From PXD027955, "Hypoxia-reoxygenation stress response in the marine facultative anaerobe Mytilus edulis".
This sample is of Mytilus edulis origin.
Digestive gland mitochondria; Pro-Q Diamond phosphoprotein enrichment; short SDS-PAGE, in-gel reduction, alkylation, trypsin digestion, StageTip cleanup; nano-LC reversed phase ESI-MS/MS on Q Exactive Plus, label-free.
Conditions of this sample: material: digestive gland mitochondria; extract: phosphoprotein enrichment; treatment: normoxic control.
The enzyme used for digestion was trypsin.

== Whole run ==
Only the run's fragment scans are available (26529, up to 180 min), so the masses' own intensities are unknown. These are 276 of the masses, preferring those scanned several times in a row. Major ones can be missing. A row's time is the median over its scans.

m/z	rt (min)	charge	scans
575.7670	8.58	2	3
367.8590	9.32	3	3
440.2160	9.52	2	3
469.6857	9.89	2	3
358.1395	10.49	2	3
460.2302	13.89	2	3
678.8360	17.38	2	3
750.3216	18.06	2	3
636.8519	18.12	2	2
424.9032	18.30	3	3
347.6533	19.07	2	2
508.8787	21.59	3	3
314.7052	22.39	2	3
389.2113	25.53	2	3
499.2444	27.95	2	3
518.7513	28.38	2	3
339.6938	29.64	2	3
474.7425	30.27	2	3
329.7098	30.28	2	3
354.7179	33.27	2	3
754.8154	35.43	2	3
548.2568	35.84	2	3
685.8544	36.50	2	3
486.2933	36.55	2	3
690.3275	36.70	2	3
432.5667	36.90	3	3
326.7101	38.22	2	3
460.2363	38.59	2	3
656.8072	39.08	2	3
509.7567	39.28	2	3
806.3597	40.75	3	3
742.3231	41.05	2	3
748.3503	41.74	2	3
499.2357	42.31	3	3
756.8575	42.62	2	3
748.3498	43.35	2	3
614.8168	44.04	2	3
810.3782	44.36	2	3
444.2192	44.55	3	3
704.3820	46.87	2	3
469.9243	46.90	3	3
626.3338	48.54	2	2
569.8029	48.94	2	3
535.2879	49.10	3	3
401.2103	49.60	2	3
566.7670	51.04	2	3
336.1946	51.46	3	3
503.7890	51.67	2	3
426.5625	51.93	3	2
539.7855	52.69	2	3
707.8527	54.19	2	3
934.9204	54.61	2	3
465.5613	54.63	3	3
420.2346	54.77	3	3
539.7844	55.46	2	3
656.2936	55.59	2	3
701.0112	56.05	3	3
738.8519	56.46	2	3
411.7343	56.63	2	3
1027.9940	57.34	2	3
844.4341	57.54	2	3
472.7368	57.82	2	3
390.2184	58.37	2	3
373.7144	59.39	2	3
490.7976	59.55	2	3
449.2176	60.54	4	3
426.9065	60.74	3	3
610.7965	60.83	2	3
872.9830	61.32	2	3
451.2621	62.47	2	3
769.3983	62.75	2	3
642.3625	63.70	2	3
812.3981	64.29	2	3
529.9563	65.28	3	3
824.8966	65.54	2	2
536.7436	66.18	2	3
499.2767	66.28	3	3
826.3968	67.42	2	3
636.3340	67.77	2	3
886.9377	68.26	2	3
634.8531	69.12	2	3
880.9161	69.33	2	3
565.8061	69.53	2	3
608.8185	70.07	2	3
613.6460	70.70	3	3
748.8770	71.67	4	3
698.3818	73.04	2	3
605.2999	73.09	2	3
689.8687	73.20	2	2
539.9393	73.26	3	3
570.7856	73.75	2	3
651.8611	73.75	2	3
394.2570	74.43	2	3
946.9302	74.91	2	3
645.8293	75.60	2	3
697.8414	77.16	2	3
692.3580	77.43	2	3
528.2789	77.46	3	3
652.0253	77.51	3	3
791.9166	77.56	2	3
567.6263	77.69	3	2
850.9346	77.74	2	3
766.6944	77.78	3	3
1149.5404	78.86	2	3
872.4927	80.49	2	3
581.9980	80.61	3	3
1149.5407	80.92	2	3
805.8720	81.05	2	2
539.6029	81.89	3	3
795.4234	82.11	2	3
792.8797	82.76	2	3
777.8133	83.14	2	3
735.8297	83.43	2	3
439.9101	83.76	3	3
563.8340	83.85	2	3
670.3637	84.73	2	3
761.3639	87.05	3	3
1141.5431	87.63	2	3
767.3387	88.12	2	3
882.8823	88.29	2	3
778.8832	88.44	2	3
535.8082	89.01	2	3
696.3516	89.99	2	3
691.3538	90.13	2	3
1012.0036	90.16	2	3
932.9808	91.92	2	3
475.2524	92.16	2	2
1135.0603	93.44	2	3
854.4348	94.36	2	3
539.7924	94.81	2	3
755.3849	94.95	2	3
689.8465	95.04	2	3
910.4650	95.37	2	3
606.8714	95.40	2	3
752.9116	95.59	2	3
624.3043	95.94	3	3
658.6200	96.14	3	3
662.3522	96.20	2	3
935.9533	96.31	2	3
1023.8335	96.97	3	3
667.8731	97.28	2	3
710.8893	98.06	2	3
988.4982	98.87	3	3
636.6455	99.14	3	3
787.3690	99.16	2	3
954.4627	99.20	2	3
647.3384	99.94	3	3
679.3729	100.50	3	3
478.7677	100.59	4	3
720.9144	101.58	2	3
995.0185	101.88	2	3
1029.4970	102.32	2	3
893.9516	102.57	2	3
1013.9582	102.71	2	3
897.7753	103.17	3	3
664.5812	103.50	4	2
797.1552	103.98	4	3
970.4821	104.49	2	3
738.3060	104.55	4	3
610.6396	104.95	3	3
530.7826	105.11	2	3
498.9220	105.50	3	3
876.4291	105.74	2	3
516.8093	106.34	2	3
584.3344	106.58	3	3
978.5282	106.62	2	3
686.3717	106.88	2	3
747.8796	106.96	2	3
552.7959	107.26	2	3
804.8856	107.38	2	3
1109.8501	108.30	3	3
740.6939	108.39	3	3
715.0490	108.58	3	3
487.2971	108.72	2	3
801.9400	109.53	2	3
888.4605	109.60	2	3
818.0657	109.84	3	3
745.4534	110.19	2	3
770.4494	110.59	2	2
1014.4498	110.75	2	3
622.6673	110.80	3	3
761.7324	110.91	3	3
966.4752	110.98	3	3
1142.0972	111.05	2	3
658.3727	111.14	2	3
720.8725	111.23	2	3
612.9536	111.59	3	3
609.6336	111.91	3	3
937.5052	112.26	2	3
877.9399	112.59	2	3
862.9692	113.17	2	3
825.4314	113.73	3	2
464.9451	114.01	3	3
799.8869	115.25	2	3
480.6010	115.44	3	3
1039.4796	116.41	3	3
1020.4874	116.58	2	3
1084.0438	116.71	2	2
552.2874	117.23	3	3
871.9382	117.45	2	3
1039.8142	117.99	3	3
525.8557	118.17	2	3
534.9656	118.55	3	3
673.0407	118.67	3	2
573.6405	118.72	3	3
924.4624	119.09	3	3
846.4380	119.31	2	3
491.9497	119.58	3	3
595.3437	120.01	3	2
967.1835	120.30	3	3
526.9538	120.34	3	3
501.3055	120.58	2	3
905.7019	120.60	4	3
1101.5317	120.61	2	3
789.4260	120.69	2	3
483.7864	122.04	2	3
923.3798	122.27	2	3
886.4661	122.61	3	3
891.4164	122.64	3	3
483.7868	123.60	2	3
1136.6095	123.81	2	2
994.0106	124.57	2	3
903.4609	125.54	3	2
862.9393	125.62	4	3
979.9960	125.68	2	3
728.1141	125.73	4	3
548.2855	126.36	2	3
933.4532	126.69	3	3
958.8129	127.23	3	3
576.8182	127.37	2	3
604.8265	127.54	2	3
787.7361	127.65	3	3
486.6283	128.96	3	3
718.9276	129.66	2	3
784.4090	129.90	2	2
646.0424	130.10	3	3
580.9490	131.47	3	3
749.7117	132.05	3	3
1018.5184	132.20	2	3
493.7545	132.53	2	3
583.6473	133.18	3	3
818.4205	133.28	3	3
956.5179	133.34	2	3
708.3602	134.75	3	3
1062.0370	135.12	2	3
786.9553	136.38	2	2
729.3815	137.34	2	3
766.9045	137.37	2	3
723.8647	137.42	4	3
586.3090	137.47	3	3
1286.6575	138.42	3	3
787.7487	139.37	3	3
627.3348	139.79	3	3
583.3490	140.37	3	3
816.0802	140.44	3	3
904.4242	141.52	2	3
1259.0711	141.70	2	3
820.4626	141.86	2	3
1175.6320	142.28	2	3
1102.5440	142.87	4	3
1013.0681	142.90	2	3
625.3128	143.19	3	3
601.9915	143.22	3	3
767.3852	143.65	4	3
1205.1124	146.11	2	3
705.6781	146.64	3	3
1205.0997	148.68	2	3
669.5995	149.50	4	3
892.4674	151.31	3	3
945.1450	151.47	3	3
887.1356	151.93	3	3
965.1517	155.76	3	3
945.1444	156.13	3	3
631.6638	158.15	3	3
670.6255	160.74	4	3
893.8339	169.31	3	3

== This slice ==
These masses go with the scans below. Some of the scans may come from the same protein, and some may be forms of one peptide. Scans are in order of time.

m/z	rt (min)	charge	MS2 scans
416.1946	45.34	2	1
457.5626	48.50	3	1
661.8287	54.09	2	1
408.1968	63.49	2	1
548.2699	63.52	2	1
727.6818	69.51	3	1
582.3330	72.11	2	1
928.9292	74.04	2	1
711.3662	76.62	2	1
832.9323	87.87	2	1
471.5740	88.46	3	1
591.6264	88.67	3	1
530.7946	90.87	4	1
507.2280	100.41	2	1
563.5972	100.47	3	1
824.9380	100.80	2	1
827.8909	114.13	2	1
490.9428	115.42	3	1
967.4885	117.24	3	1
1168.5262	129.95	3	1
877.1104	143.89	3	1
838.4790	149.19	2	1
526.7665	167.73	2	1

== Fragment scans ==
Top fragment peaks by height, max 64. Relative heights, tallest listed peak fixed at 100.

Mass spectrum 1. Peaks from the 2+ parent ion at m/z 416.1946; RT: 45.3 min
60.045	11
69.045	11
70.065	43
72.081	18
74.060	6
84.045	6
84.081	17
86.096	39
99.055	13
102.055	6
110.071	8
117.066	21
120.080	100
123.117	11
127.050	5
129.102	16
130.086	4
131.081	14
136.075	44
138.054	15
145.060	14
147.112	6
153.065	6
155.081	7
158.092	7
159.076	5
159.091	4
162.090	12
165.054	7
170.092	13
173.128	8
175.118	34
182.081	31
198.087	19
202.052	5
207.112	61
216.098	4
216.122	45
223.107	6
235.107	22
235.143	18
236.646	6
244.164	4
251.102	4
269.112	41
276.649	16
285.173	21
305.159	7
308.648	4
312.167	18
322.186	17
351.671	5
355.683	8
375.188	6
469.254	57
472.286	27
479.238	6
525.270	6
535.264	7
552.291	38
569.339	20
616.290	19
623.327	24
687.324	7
Proposed sequence: GSAM(ox)FFR
Chance of being right: 99%
Protein: MTCH (MEDL_12121, A0A8S3QQS7)
Marked peaks:
| m/z | ion |
|---|---|
| 60.045 | imm S |
| 117.066 | a2 |
| 120.080 | imm F |
| 127.050 | b2-H2O |
| 145.060 | b2 |
| 158.092 | y1-NH3 |
| 175.118 | y1 |
| 198.087 | b3-H2O |
| 216.098 | b3 |
| 276.649 | y4-CH4SO++ |
| 305.159 | y2-NH3 |
| 308.648 | y4++ |
| 322.186 | y2 |
| 469.254 | y3 |
| 552.291 | y4-CH4SO |
| 616.290 | y4 |
| 623.327 | y5-CH4SO |
| 687.324 | y5 |

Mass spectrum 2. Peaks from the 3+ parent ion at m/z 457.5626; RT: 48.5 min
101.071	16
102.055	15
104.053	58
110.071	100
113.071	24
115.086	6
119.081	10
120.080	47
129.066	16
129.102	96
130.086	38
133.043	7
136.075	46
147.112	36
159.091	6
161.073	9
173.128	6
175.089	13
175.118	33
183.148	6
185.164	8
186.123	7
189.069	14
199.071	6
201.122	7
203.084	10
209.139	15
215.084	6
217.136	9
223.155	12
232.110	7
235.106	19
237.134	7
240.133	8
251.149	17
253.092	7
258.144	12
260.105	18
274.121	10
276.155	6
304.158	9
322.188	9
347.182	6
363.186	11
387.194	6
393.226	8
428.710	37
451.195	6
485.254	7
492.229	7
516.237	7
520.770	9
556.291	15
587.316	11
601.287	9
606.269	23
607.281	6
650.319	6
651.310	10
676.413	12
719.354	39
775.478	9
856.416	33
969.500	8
Proposed sequence: AGMAALHLNESEK
Chance of being right: 99%
Protein: long-chain-fatty-acid--CoA ligase (MEDL_19201, A0A8S3R9D1)
Marked peaks:
| m/z | ion |
|---|---|
| 101.071 | a2 |
| 102.055 | imm E |
| 104.053 | imm M |
| 110.071 | imm H |
| 129.066 | b2 |
| 129.102 | y1-H2O |
| 130.086 | y1-NH3 |
| 147.112 | y1 |
| 161.073 | internal GM-CO |
| 175.089 | internal MA-CO |
| 189.069 | internal GM |
| 203.084 | internal MA |
| 223.155 | internal LH-CO |
| 232.110 | a3 |
| 251.149 | internal LH |
| 258.144 | y2-H2O |
| 260.105 | b3 |
| 274.121 | internal MAA |
| 276.155 | y2 |
| 322.188 | internal ALH |
| 363.186 | y3 |
| 393.226 | internal AALH |
| 428.710 | y7++ |
| 485.254 | y8++ |
| 492.229 | y4 |
| 520.770 | y9++ |
| 556.291 | y10++ |
| 606.269 | y5 |
| 650.319 | y12++ |
| 719.354 | y6 |
| 856.416 | y7 |
| 969.500 | y8 |

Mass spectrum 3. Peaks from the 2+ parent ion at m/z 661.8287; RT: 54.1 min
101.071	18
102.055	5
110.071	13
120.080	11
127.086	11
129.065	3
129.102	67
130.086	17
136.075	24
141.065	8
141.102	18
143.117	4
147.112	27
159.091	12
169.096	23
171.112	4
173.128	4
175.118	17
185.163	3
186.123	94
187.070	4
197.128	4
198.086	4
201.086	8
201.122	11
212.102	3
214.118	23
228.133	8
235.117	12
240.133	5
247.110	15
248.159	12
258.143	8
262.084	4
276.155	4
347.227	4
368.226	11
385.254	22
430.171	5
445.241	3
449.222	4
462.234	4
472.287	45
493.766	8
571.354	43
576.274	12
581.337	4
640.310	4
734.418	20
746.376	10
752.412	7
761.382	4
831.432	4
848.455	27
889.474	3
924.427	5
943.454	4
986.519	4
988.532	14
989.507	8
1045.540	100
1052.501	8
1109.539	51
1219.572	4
Proposed sequence: NVGGM(ox)NYVSPIR
Chance of being right: 99%
Protein: Dipeptidyl peptidase 1 (MEDL_8007, A0A8S3QB84)
Marked peaks:
| m/z | ion |
|---|---|
| 136.075 | imm Y |
| 175.118 | y1 |
| 186.123 | a2 |
| 214.118 | b2 |
| 262.084 | internal M(ox)N |
| 368.226 | y3-NH3 |
| 385.254 | y3 |
| 472.287 | y4 |
| 571.354 | y5 |
| 734.418 | y6 |
| 831.432 | y7-NH3 |
| 848.455 | y7 |
| 1045.540 | y10-CH4SO |
| 1109.539 | y10 |

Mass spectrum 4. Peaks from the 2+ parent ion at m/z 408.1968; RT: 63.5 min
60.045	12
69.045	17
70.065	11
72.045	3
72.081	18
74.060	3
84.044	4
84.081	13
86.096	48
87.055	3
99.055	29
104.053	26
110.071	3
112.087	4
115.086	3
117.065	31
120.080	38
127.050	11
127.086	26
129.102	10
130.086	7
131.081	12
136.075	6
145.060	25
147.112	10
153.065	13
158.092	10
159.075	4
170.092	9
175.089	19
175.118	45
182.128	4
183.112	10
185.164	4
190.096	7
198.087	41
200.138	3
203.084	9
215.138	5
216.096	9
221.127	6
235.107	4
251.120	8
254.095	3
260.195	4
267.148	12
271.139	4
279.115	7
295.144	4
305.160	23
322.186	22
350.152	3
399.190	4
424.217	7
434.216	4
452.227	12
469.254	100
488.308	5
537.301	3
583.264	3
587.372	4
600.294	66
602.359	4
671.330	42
Relative to scan 1, the neutral mass is about 16.00 Da lighter. Shared peaks include scan 1's b2, b3, y1, y2 and y3. Moved by the same mass: that scan's y4 to 600.294, y5 to 671.330.
Proposed sequence: GSAMFFR
Chance of being right: 99%
Protein: MTCH (MEDL_12121, A0A8S3QQS7)
Marked peaks:
| m/z | ion |
|---|---|
| 60.045 | imm S |
| 104.053 | imm M |
| 112.087 | imm R-NH3 |
| 117.065 | a2 |
| 120.080 | imm F |
| 127.050 | b2-H2O |
| 131.081 | internal SA-CO |
| 145.060 | b2 |
| 158.092 | y1-NH3 |
| 159.075 | internal SA |
| 175.089 | internal AM-CO |
| 175.118 | y1 |
| 198.087 | b3-H2O |
| 203.084 | internal AM |
| 216.096 | b3 |
| 251.120 | internal MF-CO |
| 267.148 | internal FF-CO |
| 279.115 | internal MF |
| 295.144 | internal FF |
| 305.160 | y2-NH3 |
| 322.186 | y2 |
| 350.152 | internal AMF |
| 399.190 | parent-H2O++ |
| 452.227 | y3-NH3 |
| 469.254 | y3 |
| 583.264 | y4-NH3 |
| 600.294 | y4 |
| 671.330 | y5 |

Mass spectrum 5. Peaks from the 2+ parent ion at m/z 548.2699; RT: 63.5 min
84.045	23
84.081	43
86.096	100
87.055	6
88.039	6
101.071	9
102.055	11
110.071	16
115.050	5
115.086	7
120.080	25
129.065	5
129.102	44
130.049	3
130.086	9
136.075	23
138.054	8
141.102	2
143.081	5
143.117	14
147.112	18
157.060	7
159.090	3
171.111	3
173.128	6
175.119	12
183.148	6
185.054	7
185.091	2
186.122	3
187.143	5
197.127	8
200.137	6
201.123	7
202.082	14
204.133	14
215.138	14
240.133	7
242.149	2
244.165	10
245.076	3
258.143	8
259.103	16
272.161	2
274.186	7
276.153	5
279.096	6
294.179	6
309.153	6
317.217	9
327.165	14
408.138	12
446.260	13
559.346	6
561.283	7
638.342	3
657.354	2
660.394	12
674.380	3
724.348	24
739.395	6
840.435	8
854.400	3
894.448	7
Proposed sequence: SNGIYDEIGK
Chance of being right: 99%
Protein: Uncharacterized protein (MEDL_59668, A0A8S3UNQ8)
Marked peaks:
| m/z | ion |
|---|---|
| 84.045 | imm E-H2O |
| 84.081 | imm K-NH3 |
| 86.096 | imm L/I |
| 87.055 | imm N |
| 88.039 | imm D |
| 102.055 | imm E |
| 129.102 | y1-H2O |
| 130.086 | y1-NH3 |
| 136.075 | imm Y |
| 147.112 | y1 |
| 185.054 | b2-NH3 |
| 186.122 | y2-H2O |
| 202.082 | b2 |
| 204.133 | y2 |
| 259.103 | b3 |
| 317.217 | y3 |
| 408.138 | internal YDE |
| 446.260 | y4 |
| 561.283 | y5 |
| 724.348 | y6 |
| 894.448 | y8 |

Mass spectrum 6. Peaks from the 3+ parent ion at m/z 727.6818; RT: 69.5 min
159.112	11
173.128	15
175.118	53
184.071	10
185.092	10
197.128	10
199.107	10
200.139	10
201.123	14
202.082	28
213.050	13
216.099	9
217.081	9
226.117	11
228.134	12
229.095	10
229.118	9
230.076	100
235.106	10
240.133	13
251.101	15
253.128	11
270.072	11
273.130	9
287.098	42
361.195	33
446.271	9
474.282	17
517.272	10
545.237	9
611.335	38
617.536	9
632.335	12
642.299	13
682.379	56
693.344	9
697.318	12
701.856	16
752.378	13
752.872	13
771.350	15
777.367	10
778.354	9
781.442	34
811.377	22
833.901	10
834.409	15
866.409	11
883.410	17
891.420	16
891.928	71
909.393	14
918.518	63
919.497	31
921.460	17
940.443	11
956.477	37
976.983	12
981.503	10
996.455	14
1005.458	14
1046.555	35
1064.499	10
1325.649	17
Proposed sequence: NDGIDYTNNQQHVAHLWR
Chance of being right: 99%
Protein: CNTNAP2 (MEDL_49520, A0A8S3TT67)
Marked peaks:
| m/z | ion |
|---|---|
| 175.118 | y1 |
| 201.123 | internal ID-CO |
| 202.082 | a2 |
| 213.050 | b2-NH3 |
| 216.099 | internal TN |
| 229.118 | internal ID |
| 230.076 | b2 |
| 270.072 | b3-NH3 |
| 287.098 | b3 |
| 361.195 | y2 |
| 474.282 | y3 |
| 611.335 | y4 |
| 682.379 | y5 |
| 693.344 | y11-NH3++ |
| 701.856 | y11++ |
| 752.378 | y12++ |
| 781.442 | y6 |
| 833.901 | y13++ |
| 834.409 | y13++ iso1 |
| 891.420 | y14++ |
| 918.518 | y7 |
| 1046.555 | y8 |

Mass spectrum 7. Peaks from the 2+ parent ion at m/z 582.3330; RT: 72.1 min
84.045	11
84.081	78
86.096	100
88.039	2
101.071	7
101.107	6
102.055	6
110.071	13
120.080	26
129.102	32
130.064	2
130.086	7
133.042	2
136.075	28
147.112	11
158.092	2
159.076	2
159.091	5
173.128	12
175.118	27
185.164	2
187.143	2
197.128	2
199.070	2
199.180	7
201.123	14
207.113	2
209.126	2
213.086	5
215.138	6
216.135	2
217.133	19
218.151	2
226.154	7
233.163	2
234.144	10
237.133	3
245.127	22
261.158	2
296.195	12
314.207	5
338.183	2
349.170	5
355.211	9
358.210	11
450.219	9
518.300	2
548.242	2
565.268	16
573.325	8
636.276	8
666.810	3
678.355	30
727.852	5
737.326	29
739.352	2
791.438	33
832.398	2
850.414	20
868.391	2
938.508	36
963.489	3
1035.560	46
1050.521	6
Proposed sequence: KPFIIFQDR
Chance of being right: 99%
Protein: long-chain-fatty-acid--CoA ligase (MEDL_19201, A0A8S3R9D1)
Marked peaks:
| m/z | ion |
|---|---|
| 84.045 | imm Q-NH3 |
| 84.081 | imm K-NH3 |
| 86.096 | imm L/I |
| 88.039 | imm D |
| 101.071 | imm Q |
| 101.107 | a1 |
| 120.080 | imm F |
| 158.092 | y1-NH3 |
| 175.118 | y1 |
| 209.126 | b2-NH3 |
| 217.133 | internal PF-CO |
| 226.154 | b2 |
| 233.163 | internal FI-CO |
| 245.127 | internal PF |
| 261.158 | internal FI |
| 355.211 | b3-H2O |
| 358.210 | internal PFI |
| 548.242 | y4-NH3 |
| 565.268 | y4 |
| 573.325 | parent-H2O++ |
| 678.355 | y5 |
| 791.438 | y6 |
| 938.508 | y7 |
| 1035.560 | y8 |
Probable co-eluting peptide: LSILTADTDSK/2 at m/z 582.31, with y1 147.112, b2 201.123, y2 234.144, b3 314.207, y3 349.170, y4 450.219, y7 737.326, y8 850.414

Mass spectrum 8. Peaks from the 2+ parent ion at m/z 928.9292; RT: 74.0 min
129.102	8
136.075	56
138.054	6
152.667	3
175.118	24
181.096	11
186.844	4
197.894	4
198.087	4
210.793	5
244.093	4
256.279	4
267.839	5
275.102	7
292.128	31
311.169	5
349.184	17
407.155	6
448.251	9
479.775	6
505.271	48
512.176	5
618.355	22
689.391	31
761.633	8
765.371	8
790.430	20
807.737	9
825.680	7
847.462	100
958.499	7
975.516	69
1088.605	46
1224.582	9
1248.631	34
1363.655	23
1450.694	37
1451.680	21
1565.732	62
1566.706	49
Proposed sequence: YQDSDC(cam)LQGTALGVSSR
Chance of being right: 99%
Protein: CNTNAP2 (MEDL_49520, A0A8S3TT67)
Marked peaks:
| m/z | ion |
|---|---|
| 136.075 | imm Y |
| 175.118 | y1 |
| 244.093 | internal QD |
| 275.102 | b2-NH3 |
| 292.128 | b2 |
| 349.184 | y3 |
| 407.155 | b3 |
| 448.251 | y4 |
| 505.271 | y5 |
| 618.355 | y6 |
| 689.391 | y7 |
| 790.430 | y8 |
| 847.462 | y9 |
| 958.499 | y10-NH3 |
| 975.516 | y10 |
| 1088.605 | y11 |
| 1248.631 | y12 |
| 1363.655 | y13 |
| 1450.694 | y14 |
| 1565.732 | y15 |

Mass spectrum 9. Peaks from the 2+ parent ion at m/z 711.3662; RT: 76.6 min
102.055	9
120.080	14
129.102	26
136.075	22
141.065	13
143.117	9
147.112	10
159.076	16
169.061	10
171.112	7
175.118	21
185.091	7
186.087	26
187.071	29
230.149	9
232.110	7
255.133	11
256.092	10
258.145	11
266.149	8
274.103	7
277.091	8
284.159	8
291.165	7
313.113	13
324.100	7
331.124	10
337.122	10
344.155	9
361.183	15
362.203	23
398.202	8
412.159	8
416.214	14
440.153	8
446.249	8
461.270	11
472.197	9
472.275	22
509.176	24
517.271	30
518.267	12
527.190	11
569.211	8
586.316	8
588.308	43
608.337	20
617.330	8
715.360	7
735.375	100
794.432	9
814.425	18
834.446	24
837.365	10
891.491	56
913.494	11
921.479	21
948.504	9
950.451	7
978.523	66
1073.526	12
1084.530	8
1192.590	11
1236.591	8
Proposed sequence: GDTGISPSVFVAGSK
Chance of being right: 98%
Protein: MTCH (MEDL_12121, A0A8S3QQS7)
Marked peaks:
| m/z | ion |
|---|---|
| 120.080 | imm F |
| 129.102 | y1-H2O |
| 147.112 | y1 |
| 256.092 | b3-H2O |
| 258.145 | internal GIS |
| 266.149 | internal PSV-H2O |
| 274.103 | b3 |
| 284.159 | internal PSV |
| 291.165 | y3 |
| 313.113 | b4-H2O |
| 331.124 | b4 |
| 362.203 | y4 |
| 446.249 | y9++ |
| 461.270 | y5 |
| 608.337 | y6 |
| 794.432 | y8 |
| 891.491 | y9 |
| 978.523 | y10 |
Probable co-eluting peptide: GQYC(cam)VVENPLDK/2 at m/z 711.34, with b2 186.087, y4 472.275, b4 509.176, y5 586.316, y6 715.360, y7 814.425, y8 913.494, y9 1073.526, y10 1236.591

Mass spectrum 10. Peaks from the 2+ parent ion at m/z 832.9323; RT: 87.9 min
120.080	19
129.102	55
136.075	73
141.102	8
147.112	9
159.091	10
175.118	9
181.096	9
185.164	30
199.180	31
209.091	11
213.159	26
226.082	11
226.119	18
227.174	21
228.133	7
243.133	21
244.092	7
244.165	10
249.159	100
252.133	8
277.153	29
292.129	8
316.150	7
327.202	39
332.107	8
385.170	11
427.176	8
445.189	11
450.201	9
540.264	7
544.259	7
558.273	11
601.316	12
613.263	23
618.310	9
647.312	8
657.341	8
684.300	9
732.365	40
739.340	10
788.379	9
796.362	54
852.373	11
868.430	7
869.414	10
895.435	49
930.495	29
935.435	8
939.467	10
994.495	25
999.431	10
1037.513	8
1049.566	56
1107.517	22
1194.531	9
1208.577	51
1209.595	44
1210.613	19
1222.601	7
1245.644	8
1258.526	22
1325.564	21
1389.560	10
Proposed sequence: ILESDLVVGGYQM(ox)PK
Chance of being right: 99%
Protein: Cytochrome P450 (MEDL_65489, A0A8S3VK68)
Marked peaks:
| m/z | ion |
|---|---|
| 129.102 | y1-H2O |
| 136.075 | imm Y |
| 147.112 | y1 |
| 199.180 | a2 |
| 227.174 | b2 |
| 244.165 | y2 |
| 316.150 | internal SDL |
| 327.202 | y3-CH4SO |
| 332.107 | internal ESD |
| 445.189 | internal LESD |
| 540.264 | b5-H2O |
| 558.273 | b5 |
| 732.365 | y7-CH4SO |
| 739.340 | y6 |
| 796.362 | y7 |
| 895.435 | y8 |
| 930.495 | y9-CH4SO |
| 994.495 | y9 |
| 1222.601 | y11 |
| 1245.644 | y12-CH4SO |

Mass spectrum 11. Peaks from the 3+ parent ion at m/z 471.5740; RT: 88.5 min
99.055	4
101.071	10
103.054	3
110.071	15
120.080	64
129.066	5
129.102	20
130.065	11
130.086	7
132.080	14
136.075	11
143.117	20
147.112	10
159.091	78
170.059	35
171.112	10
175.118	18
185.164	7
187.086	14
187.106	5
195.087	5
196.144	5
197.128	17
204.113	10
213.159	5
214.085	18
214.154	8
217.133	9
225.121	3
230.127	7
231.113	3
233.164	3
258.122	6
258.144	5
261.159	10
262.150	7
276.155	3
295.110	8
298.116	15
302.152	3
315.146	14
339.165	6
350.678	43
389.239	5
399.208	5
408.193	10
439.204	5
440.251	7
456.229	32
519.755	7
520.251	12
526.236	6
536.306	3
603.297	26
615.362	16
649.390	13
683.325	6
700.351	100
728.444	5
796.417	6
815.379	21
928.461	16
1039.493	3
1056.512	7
Proposed sequence: VAWQIDPFGHSR
Chance of being right: 99%
Protein: MAN2B1 (MEDL_18777, A0A8S3RCN1)
Marked peaks:
| m/z | ion |
|---|---|
| 101.071 | imm Q |
| 110.071 | imm H |
| 120.080 | imm F |
| 143.117 | a2 |
| 159.091 | imm W |
| 171.112 | b2 |
| 175.118 | y1 |
| 195.087 | internal GH |
| 230.127 | internal AW-CO |
| 258.122 | internal AW |
| 262.150 | y2 |
| 302.152 | y5++ |
| 315.146 | internal WQ |
| 350.678 | y6++ |
| 399.208 | y3 |
| 408.193 | y7++ |
| 439.204 | y4-NH3 |
| 456.229 | y4 |
| 519.755 | y9-H2O++ |
| 520.251 | y9-NH3++ |
| 526.236 | internal PFGHS |
| 603.297 | y5 |
| 683.325 | y6-NH3 |
| 700.351 | y6 |
| 815.379 | y7 |
| 928.461 | y8 |
| 1039.493 | y9-NH3 |
| 1056.512 | y9 |

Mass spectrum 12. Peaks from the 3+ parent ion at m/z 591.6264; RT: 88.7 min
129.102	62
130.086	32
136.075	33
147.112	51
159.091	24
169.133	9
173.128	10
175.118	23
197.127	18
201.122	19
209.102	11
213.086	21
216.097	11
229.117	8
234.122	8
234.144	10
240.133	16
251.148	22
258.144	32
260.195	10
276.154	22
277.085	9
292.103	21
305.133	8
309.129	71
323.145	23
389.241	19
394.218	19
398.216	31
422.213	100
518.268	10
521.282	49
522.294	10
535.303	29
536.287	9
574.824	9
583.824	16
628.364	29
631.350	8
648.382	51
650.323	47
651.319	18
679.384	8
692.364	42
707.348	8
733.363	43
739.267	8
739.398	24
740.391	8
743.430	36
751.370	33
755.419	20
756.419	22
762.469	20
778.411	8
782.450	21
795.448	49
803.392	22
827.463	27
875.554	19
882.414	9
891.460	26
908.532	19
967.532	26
Proposed sequence: HANVVETMAQGVM(ox)ELK
Chance of being right: 99%
Protein: Protein-serine/threonine kinase (MEDL_25261, A0A8S3RQB4)
Marked peaks:
| m/z | ion |
|---|---|
| 129.102 | y1-H2O |
| 130.086 | y1-NH3 |
| 147.112 | y1 |
| 209.102 | b2 |
| 260.195 | y2 |
| 305.133 | b3-H2O |
| 323.145 | b3 |
| 389.241 | y3 |
| 394.218 | a4 |
| 422.213 | b4 |
| 518.268 | y4-H2O |
| 521.282 | b5 |
| 628.364 | y6-CH4SO |
| 650.323 | b6 |
| 692.364 | y6 |
| 733.363 | b7-H2O |
| 751.370 | b7 |
| 756.419 | y7-CH4SO |
| 803.392 | y7-NH3 |
| 827.463 | y8-CH4SO |
| 882.414 | b8 |
| 891.460 | y8 |

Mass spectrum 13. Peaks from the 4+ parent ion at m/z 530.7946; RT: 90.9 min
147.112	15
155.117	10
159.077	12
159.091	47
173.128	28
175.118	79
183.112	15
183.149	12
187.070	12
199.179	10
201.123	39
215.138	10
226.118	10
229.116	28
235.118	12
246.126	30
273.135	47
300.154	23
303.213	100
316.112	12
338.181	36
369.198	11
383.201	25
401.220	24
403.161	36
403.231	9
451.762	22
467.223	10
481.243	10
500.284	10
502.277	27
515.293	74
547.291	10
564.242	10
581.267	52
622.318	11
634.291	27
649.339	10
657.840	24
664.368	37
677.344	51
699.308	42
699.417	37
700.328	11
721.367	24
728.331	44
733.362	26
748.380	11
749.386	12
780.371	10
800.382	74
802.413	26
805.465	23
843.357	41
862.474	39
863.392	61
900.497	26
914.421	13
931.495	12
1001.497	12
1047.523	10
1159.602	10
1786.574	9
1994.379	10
Proposed sequence: LDAIIPHAVDNVYAIPDKR
Chance of being right: 99%
Protein: Uncharacterized protein (MEDL_59668, A0A8S3UNQ8)
Marked peaks:
| m/z | ion |
|---|---|
| 175.118 | y1 |
| 201.123 | a2 |
| 229.116 | b2 |
| 300.154 | b3 |
| 303.213 | y2 |
| 401.220 | y3-NH3 |
| 515.293 | y4 |
| 634.291 | internal PHAVDN |
| 649.339 | b18+++ |
| 699.417 | y6 |
| 749.386 | y13++ |
| 862.474 | y7 |
| 1159.602 | b11 |

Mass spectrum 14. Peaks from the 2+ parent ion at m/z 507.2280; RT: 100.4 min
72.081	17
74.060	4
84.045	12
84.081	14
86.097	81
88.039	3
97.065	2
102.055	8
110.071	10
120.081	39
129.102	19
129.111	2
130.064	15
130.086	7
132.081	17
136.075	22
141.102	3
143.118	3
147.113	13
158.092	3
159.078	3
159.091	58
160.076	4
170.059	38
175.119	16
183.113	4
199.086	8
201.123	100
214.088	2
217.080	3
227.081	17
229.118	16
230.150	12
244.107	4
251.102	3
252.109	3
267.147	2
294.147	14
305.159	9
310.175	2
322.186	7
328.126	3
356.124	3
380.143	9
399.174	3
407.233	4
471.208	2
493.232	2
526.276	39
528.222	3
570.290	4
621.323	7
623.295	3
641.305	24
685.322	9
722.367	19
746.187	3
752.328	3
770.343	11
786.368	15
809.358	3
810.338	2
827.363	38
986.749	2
Proposed sequence: WGEDGFFR
Chance of being right: 99%
Protein: Dipeptidyl peptidase 1 (MEDL_8007, A0A8S3QB84)
Marked peaks:
| m/z | ion |
|---|---|
| 84.045 | imm E-H2O |
| 88.039 | imm D |
| 102.055 | imm E |
| 120.081 | imm F |
| 158.092 | y1-NH3 |
| 159.091 | imm W |
| 175.119 | y1 |
| 244.107 | b2 |
| 305.159 | y2-NH3 |
| 322.186 | y2 |
| 526.276 | y4 |
| 623.295 | y5-H2O |
| 641.305 | y5 |
| 752.328 | y6-H2O |
| 770.343 | y6 |
| 809.358 | y7-H2O |
| 810.338 | y7-NH3 |
| 827.363 | y7 |

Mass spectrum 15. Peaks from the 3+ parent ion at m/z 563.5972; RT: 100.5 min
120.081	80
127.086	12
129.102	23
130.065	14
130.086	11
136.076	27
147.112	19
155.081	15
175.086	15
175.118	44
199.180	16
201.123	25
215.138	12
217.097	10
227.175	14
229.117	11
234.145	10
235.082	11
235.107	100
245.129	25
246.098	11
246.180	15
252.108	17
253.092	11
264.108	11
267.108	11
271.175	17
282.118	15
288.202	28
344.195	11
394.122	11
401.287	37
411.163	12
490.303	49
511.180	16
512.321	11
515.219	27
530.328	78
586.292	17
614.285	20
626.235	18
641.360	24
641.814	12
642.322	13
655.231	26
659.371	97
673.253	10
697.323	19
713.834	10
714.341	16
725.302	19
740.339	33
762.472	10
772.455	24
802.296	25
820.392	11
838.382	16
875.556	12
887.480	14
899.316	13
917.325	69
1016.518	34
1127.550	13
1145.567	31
Proposed sequence: DFGSHEEDIEEIIR
Chance of being right: 99%
Protein: DOCK1 (MEDL_5151, A0A8S3Q3G7)
Marked peaks:
| m/z | ion |
|---|---|
| 120.081 | imm F |
| 175.118 | y1 |
| 199.180 | internal II-CO |
| 201.123 | internal DI-CO |
| 227.175 | internal II |
| 229.117 | internal DI |
| 235.107 | a2 |
| 264.108 | internal GSH-H2O |
| 267.108 | internal HE |
| 271.175 | y2-NH3 |
| 282.118 | internal GSH |
| 288.202 | y2 |
| 401.287 | y3 |
| 411.163 | internal GSHE |
| 511.180 | internal HEED |
| 512.321 | y4-H2O |
| 530.328 | y4 |
| 641.360 | y5-H2O |
| 641.814 | y10++ |
| 659.371 | y5 |
| 673.253 | b6 |
| 713.834 | y12++ |
| 714.341 | y12++ iso1 |
| 772.455 | y6 |
| 802.296 | b7 |
| 887.480 | y7 |
| 899.316 | b8-H2O |
| 917.325 | b8 |
| 1016.518 | y8 |
| 1127.550 | y9-H2O |
| 1145.567 | y9 |
Probable co-eluting peptide: DNGMHAVIIYDDLSK/3 at m/z 564.28, with y1 147.112, y2 234.145, b6 626.235, b7 725.302, y6 740.339, b8 838.382

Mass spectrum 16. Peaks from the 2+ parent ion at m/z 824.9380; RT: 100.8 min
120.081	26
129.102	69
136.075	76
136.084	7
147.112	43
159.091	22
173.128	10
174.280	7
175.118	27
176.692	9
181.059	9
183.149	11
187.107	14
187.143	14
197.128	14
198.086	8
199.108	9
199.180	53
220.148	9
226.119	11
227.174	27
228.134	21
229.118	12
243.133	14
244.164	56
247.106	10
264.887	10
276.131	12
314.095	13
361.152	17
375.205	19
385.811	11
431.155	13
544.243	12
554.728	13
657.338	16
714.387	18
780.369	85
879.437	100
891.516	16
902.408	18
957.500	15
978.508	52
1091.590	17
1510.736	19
Relative to scan 10, the neutral mass is about 15.99 Da lighter. Shared peaks include scan 10's b2, y1 and y2. Shifted by that mass: scan 10's y7 to 780.369, y8 to 879.437, y9 to 978.508.
Proposed sequence: ILESDLVVGGYQMPK
Chance of being right: 99%
Protein: Cytochrome P450 (MEDL_65489, A0A8S3VK68)
Marked peaks:
| m/z | ion |
|---|---|
| 129.102 | y1-H2O |
| 136.075 | imm Y |
| 147.112 | y1 |
| 199.180 | a2 |
| 227.174 | b2 |
| 229.118 | internal DL |
| 243.133 | internal LE |
| 244.164 | y2 |
| 375.205 | y3 |
| 780.369 | y7 |
| 879.437 | y8 |
| 978.508 | y9 |
| 1091.590 | y10 |

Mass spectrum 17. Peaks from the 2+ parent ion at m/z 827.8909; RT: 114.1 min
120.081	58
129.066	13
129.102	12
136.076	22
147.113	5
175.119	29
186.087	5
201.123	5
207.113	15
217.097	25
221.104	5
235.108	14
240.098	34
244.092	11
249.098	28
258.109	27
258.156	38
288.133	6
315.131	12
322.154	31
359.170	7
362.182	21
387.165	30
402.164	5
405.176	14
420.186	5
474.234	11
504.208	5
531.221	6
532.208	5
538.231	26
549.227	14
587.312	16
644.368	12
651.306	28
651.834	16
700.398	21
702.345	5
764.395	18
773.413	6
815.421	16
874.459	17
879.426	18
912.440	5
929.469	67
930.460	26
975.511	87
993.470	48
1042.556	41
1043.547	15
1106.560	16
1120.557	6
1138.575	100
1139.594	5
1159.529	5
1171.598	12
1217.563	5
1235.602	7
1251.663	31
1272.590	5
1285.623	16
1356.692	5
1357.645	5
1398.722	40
Proposed sequence: FSANEINDLLTDM(ox)R
Chance of being right: 99%
Protein: Cytochrome P450 (MEDL_65489, A0A8S3VK68)
Marked peaks:
| m/z | ion |
|---|---|
| 120.081 | imm F |
| 175.119 | y1 |
| 207.113 | a2 |
| 217.097 | b2-H2O |
| 235.108 | b2 |
| 258.156 | y2-CH4SO |
| 288.133 | b3-H2O |
| 315.131 | internal ANE |
| 322.154 | y2 |
| 402.164 | internal SANE |
| 420.186 | b4 |
| 474.234 | y4-CH4SO |
| 531.221 | b5-H2O |
| 532.208 | b5-NH3 |
| 538.231 | y4 |
| 549.227 | b5 |
| 587.312 | y5-CH4SO |
| 651.306 | y5 |
| 700.398 | y6-CH4SO |
| 764.395 | y6 |
| 815.421 | y7-CH4SO |
| 879.426 | y7 |
| 929.469 | y8-CH4SO |
| 993.470 | y8 |
| 1042.556 | y9-CH4SO |
| 1106.560 | y9 |
| 1171.598 | y10-CH4SO |
| 1217.563 | y10-H2O |
| 1235.602 | y10 |
Probable co-eluting peptide: EQFLYTTEQLLDR/2 at m/z 828.42, with b2 258.109, b3 405.176, y5 644.368, y6 773.413, y7 874.459, y8 975.511, y9 1138.575, y10 1251.663, y11 1398.722

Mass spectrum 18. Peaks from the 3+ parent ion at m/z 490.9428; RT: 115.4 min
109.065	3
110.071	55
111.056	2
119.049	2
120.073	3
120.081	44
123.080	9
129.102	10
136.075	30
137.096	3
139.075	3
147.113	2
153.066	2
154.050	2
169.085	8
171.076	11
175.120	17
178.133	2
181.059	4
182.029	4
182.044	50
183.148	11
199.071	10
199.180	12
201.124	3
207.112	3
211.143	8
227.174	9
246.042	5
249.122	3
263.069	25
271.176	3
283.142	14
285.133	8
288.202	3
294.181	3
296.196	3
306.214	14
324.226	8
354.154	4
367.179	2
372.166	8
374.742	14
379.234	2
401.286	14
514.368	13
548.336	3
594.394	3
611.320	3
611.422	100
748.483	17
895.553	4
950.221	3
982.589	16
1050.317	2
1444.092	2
Proposed sequence: DM(ox)LLSFHPLLLR
Chance of being right: 99%
Protein: RAP domain-containing protein (MEDL_32817, A0A8S3SEX6)
Marked peaks:
| m/z | ion |
|---|---|
| 110.071 | imm H |
| 120.081 | imm F |
| 175.120 | y1 |
| 183.148 | internal PL-CO |
| 199.071 | b2-CH4SO |
| 199.180 | internal LL-CO |
| 201.124 | internal LS |
| 211.143 | internal PL |
| 227.174 | internal LL |
| 263.069 | b2 |
| 271.176 | y2-NH3 |
| 285.133 | internal FH |
| 288.202 | y2 |
| 306.214 | y5++ |
| 324.226 | internal PLL |
| 354.154 | internal SFH-H2O |
| 372.166 | internal SFH |
| 374.742 | y6++ |
| 401.286 | y3 |
| 514.368 | y4 |
| 548.336 | y9++ |
| 594.394 | y5-NH3 |
| 611.422 | y5 |
| 748.483 | y6 |
| 895.553 | y7 |
| 982.589 | y8 |

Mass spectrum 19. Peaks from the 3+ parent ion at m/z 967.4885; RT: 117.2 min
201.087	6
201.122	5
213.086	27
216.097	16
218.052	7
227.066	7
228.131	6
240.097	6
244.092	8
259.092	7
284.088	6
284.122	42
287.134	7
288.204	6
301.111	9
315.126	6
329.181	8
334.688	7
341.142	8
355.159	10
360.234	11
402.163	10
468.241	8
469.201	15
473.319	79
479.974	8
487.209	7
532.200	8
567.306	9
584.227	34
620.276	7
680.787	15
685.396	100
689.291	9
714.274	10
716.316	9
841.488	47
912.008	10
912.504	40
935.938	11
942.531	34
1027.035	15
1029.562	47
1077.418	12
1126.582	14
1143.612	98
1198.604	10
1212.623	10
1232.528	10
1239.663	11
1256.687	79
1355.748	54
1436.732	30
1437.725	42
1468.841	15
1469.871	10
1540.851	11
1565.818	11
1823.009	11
Proposed sequence: EATGQDFVDNPDAALVINSTGVPDIGKR isolated at M+1
Chance of being right: 80%
Next best: EATGQDFVDN(deam)PDAALVINSTGVPDIGKR, probability 10%
Deamidation and a 13C precursor both add about 1 Da.
Protein: CNTNAP2 (MEDL_49520, A0A8S3TT67)
Marked peaks under the best match:
| m/z | ion |
|---|---|
| 201.087 | b2 |
| 213.086 | internal PD |
| 216.097 | internal QD-CO |
| 228.131 | internal IN |
| 244.092 | internal QD |
| 284.122 | b3-H2O |
| 287.134 | internal TGQ |
| 301.111 | internal GQD |
| 334.688 | y6-NH3++ |
| 341.142 | b4-H2O |
| 355.159 | internal PDAA |
| 360.234 | y3 |
| 402.163 | internal TGQD |
| 468.241 | internal PDAAL |
| 469.201 | b5-H2O |
| 473.319 | y4 |
| 487.209 | b5 |
| 584.227 | b6-H2O |
| 685.396 | y6 |
| 841.488 | y8 |
| 912.008 | y18++ |
| 912.504 | y18++ iso1 |
| 942.531 | y9 |
| 1029.562 | y10 |
| 1126.582 | y11-NH3 |
| 1143.612 | y11 |
| 1198.604 | y23-NH3++ |
| 1239.663 | y12-NH3 |
| 1256.687 | y12 |
| 1355.748 | y13 |
| 1468.841 | y14 |
| 1823.009 | y18 |

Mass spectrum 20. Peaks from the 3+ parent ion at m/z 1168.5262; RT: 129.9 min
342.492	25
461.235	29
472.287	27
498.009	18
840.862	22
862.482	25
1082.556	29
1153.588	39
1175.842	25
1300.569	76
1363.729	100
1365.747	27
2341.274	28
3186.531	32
Proposed sequence: LFEYM(ox)YSTAPSPSC(cam)ADSGSAPLAGYGYGLPLSR isolated at M+2
Chance of being right: 60%
Protein: Protein-serine/threonine kinase (MEDL_25261, A0A8S3RQB4), if the peptide is right
Marked peaks:
| m/z | ion |
|---|---|
| 472.287 | y4 |
| 862.482 | y8 |
| 1082.556 | y10 |
| 1153.588 | y11 |
| 1363.729 | y13 |

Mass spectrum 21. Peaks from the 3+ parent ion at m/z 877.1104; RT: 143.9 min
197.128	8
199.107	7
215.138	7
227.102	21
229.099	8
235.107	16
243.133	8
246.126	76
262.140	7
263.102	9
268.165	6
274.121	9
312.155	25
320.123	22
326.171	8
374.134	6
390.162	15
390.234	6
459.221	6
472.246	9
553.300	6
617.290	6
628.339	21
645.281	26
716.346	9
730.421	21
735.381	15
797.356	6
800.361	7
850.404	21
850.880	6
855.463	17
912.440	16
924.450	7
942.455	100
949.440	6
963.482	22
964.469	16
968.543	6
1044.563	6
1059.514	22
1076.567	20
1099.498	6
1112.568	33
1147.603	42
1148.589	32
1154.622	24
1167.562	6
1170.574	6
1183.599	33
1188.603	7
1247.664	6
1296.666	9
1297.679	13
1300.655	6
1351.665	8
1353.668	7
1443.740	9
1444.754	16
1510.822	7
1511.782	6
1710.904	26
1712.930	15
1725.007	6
Proposed sequence: C(cam)LPVDFGEPGLFIAGIPEYYKDK isolated at M+1
Chance of being right: 90%
Protein: long-chain-fatty-acid--CoA ligase (MEDL_19201, A0A8S3R9D1)
Marked peaks:
| m/z | ion |
|---|---|
| 246.126 | a2 |
| 262.140 | y2 |
| 268.165 | internal PGL |
| 274.121 | b2 |
| 312.155 | internal PVD |
| 320.123 | internal DFG |
| 390.162 | internal PEY |
| 390.234 | y3 |
| 459.221 | internal PVDF |
| 553.300 | y4 |
| 924.450 | y7-H2O |
| 942.455 | y7 |
| 1112.568 | y9 |
| 1167.562 | b11-H2O |
| 1183.599 | y10 |
| 1296.666 | y11 |
| 1297.679 | y11 iso1 |
| 1443.740 | y12 |
| 1444.754 | y12 iso1 |
| 1710.904 | y15 |

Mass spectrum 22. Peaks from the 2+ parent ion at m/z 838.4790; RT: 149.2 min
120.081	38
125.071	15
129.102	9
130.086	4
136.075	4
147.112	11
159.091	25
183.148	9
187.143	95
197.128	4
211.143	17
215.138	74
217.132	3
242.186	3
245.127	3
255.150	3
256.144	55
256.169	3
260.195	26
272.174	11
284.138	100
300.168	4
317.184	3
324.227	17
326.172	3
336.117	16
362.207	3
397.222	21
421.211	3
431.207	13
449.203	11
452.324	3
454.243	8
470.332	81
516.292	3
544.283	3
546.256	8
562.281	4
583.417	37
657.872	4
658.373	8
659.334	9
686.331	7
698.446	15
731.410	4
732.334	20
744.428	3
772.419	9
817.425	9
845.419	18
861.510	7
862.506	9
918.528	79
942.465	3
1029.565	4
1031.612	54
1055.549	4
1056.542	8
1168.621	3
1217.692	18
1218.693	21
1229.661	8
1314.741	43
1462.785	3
Proposed sequence: TLFPWIGYDLPILK
Chance of being right: 99%
Protein: long-chain-fatty-acid--CoA ligase (MEDL_19201, A0A8S3R9D1)
Marked peaks:
| m/z | ion |
|---|---|
| 120.081 | imm F |
| 129.102 | y1-H2O |
| 130.086 | y1-NH3 |
| 136.075 | imm Y |
| 147.112 | y1 |
| 159.091 | imm W |
| 183.148 | internal LP-CO |
| 187.143 | a2 |
| 197.128 | b2-H2O |
| 211.143 | internal LP |
| 215.138 | b2 |
| 217.132 | internal FP-CO |
| 242.186 | y2-H2O |
| 245.127 | internal FP |
| 256.144 | internal PW-CO |
| 260.195 | y2 |
| 272.174 | internal WI-CO |
| 284.138 | internal PW |
| 300.168 | internal WI |
| 324.227 | internal LPI |
| 326.172 | internal DLP |
| 336.117 | internal GYD |
| 362.207 | b3 |
| 397.222 | internal PWI |
| 431.207 | internal FPW |
| 449.203 | internal IGYD |
| 452.324 | y4-H2O |
| 454.243 | internal PWIG |
| 470.332 | y4 |
| 583.417 | y5 |
| 657.872 | y11++ |
| 698.446 | y6 |
| 731.410 | y12++ |
| 732.334 | internal PWIGYD |
| 861.510 | y7 |
| 918.528 | y8 |
| 1031.612 | y9 |
| 1217.692 | y10 |
| 1218.693 | y10 iso1 |
| 1314.741 | y11 |

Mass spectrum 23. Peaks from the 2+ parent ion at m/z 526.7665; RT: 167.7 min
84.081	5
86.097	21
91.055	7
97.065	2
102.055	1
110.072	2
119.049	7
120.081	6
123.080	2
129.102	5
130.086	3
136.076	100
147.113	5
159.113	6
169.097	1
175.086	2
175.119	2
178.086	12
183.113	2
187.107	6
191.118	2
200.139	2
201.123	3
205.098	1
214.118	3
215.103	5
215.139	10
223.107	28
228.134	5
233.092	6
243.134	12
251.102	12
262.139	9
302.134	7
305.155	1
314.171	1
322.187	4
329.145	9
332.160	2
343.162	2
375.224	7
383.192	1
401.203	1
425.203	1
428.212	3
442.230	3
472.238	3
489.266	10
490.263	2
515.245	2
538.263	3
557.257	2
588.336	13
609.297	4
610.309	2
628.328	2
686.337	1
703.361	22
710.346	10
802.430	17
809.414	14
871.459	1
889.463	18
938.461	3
Proposed sequence: VDVNTVYDK
Chance of being right: 75%
Next best: SLAEYLNDK, probability 10%
More than one peptide fits the precursor and some of the fragments.
Protein: Transmembrane protein 151 homolog,Transmembrane protein 151A,Transmembrane protein 151B (MEDL_53092, A0A8S3UB81), if the peptide is right
Marked peaks under the best match:
| m/z | ion |
|---|---|
| 84.081 | imm K-NH3 |
| 129.102 | y1-H2O |
| 130.086 | y1-NH3 |
| 136.076 | imm Y |
| 147.113 | y1 |
| 187.107 | a2 |
| 215.103 | b2 |
| 262.139 | y2 |
| 314.171 | b3 |
| 329.145 | internal DVN |
| 425.203 | y3 |
| 428.212 | b4 |
| 628.328 | b6 |

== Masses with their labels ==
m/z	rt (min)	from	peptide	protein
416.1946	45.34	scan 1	GSAM(ox)FFR	MTCH (A0A8S3QQS7)
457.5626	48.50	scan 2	AGMAALHLNESEK	long-chain-fatty-acid--CoA ligase (A0A8S3R9D1)
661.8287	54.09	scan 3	NVGGM(ox)NYVSPIR	Dipeptidyl peptidase 1 (A0A8S3QB84)
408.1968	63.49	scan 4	GSAMFFR	MTCH (A0A8S3QQS7)
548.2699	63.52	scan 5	SNGIYDEIGK	Uncharacterized protein (A0A8S3UNQ8)
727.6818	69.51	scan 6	NDGIDYTNNQQHVAHLWR	CNTNAP2 (A0A8S3TT67)
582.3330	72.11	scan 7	KPFIIFQDR	long-chain-fatty-acid--CoA ligase (A0A8S3R9D1)
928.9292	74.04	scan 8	YQDSDC(cam)LQGTALGVSSR	CNTNAP2 (A0A8S3TT67)
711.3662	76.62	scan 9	GDTGISPSVFVAGSK	MTCH (A0A8S3QQS7)
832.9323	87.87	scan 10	ILESDLVVGGYQM(ox)PK	Cytochrome P450 (A0A8S3VK68)
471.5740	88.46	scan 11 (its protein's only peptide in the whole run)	VAWQIDPFGHSR	MAN2B1 (A0A8S3RCN1) (rests on one peptide)
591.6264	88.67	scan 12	HANVVETMAQGVM(ox)ELK	Protein-serine/threonine kinase (A0A8S3RQB4)
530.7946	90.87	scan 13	LDAIIPHAVDNVYAIPDKR	Uncharacterized protein (A0A8S3UNQ8)
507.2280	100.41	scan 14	WGEDGFFR	Dipeptidyl peptidase 1 (A0A8S3QB84)
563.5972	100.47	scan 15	DFGSHEEDIEEIIR	DOCK1 (A0A8S3Q3G7)
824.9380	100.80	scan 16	ILESDLVVGGYQMPK	Cytochrome P450 (A0A8S3VK68)
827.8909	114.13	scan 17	FSANEINDLLTDM(ox)R	Cytochrome P450 (A0A8S3VK68)
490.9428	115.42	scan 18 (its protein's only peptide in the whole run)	DM(ox)LLSFHPLLLR	RAP domain-containing protein (A0A8S3SEX6) (rests on one peptide)
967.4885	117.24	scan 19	EATGQDFVDNPDAALVINSTGVPDIGKR isolated at M+1 (uncertain)	CNTNAP2 (A0A8S3TT67)
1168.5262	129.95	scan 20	LFEYM(ox)YSTAPSPSC(cam)ADSGSAPLAGYGYGLPLSR isolated at M+2 (uncertain)	Protein-serine/threonine kinase (A0A8S3RQB4), if the peptide is right
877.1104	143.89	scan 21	C(cam)LPVDFGEPGLFIAGIPEYYKDK isolated at M+1	long-chain-fatty-acid--CoA ligase (A0A8S3R9D1)
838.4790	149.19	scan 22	TLFPWIGYDLPILK	long-chain-fatty-acid--CoA ligase (A0A8S3R9D1)
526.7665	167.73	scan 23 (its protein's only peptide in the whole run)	VDVNTVYDK (uncertain)	Transmembrane protein 151 homolog,Transmembrane protein 151A,Transmembrane protein 151B (A0A8S3UB81), if the peptide is right (rests on one peptide)

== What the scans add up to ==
- Scans 1, 4 and 9: 2 peptides of MTCH (MEDL_12121, A0A8S3QQS7). These scans cover residues 276-282 and 286-300 of its 303 residues.
- Scans 2, 7, 21 and 22: 4 peptides of long-chain-fatty-acid--CoA ligase (MEDL_19201, A0A8S3R9D1). These scans cover residues 26-39, 72-80, 403-425 and 513-525 of its 610 residues.
- Scans 3 and 14: 2 peptides of Dipeptidyl peptidase 1 (MEDL_8007, A0A8S3QB84). These scans cover residues 233-244 and 446-453 of its 474 residues.
- Scans 5 and 13: 2 peptides of Uncharacterized protein (MEDL_59668, A0A8S3UNQ8). These scans cover residues 163-172 and 183-201 of its 289 residues.
- Scans 6, 8 and 19: 3 peptides of CNTNAP2 (MEDL_49520, A0A8S3TT67). These scans cover residues 29-45, 1102-1119 and 1282-1309 of its 1314 residues.
- Scans 10, 16 and 17: 2 peptides of Cytochrome P450 (MEDL_65489, A0A8S3VK68). These scans cover residues 74-87 and 352-366 of its 477 residues.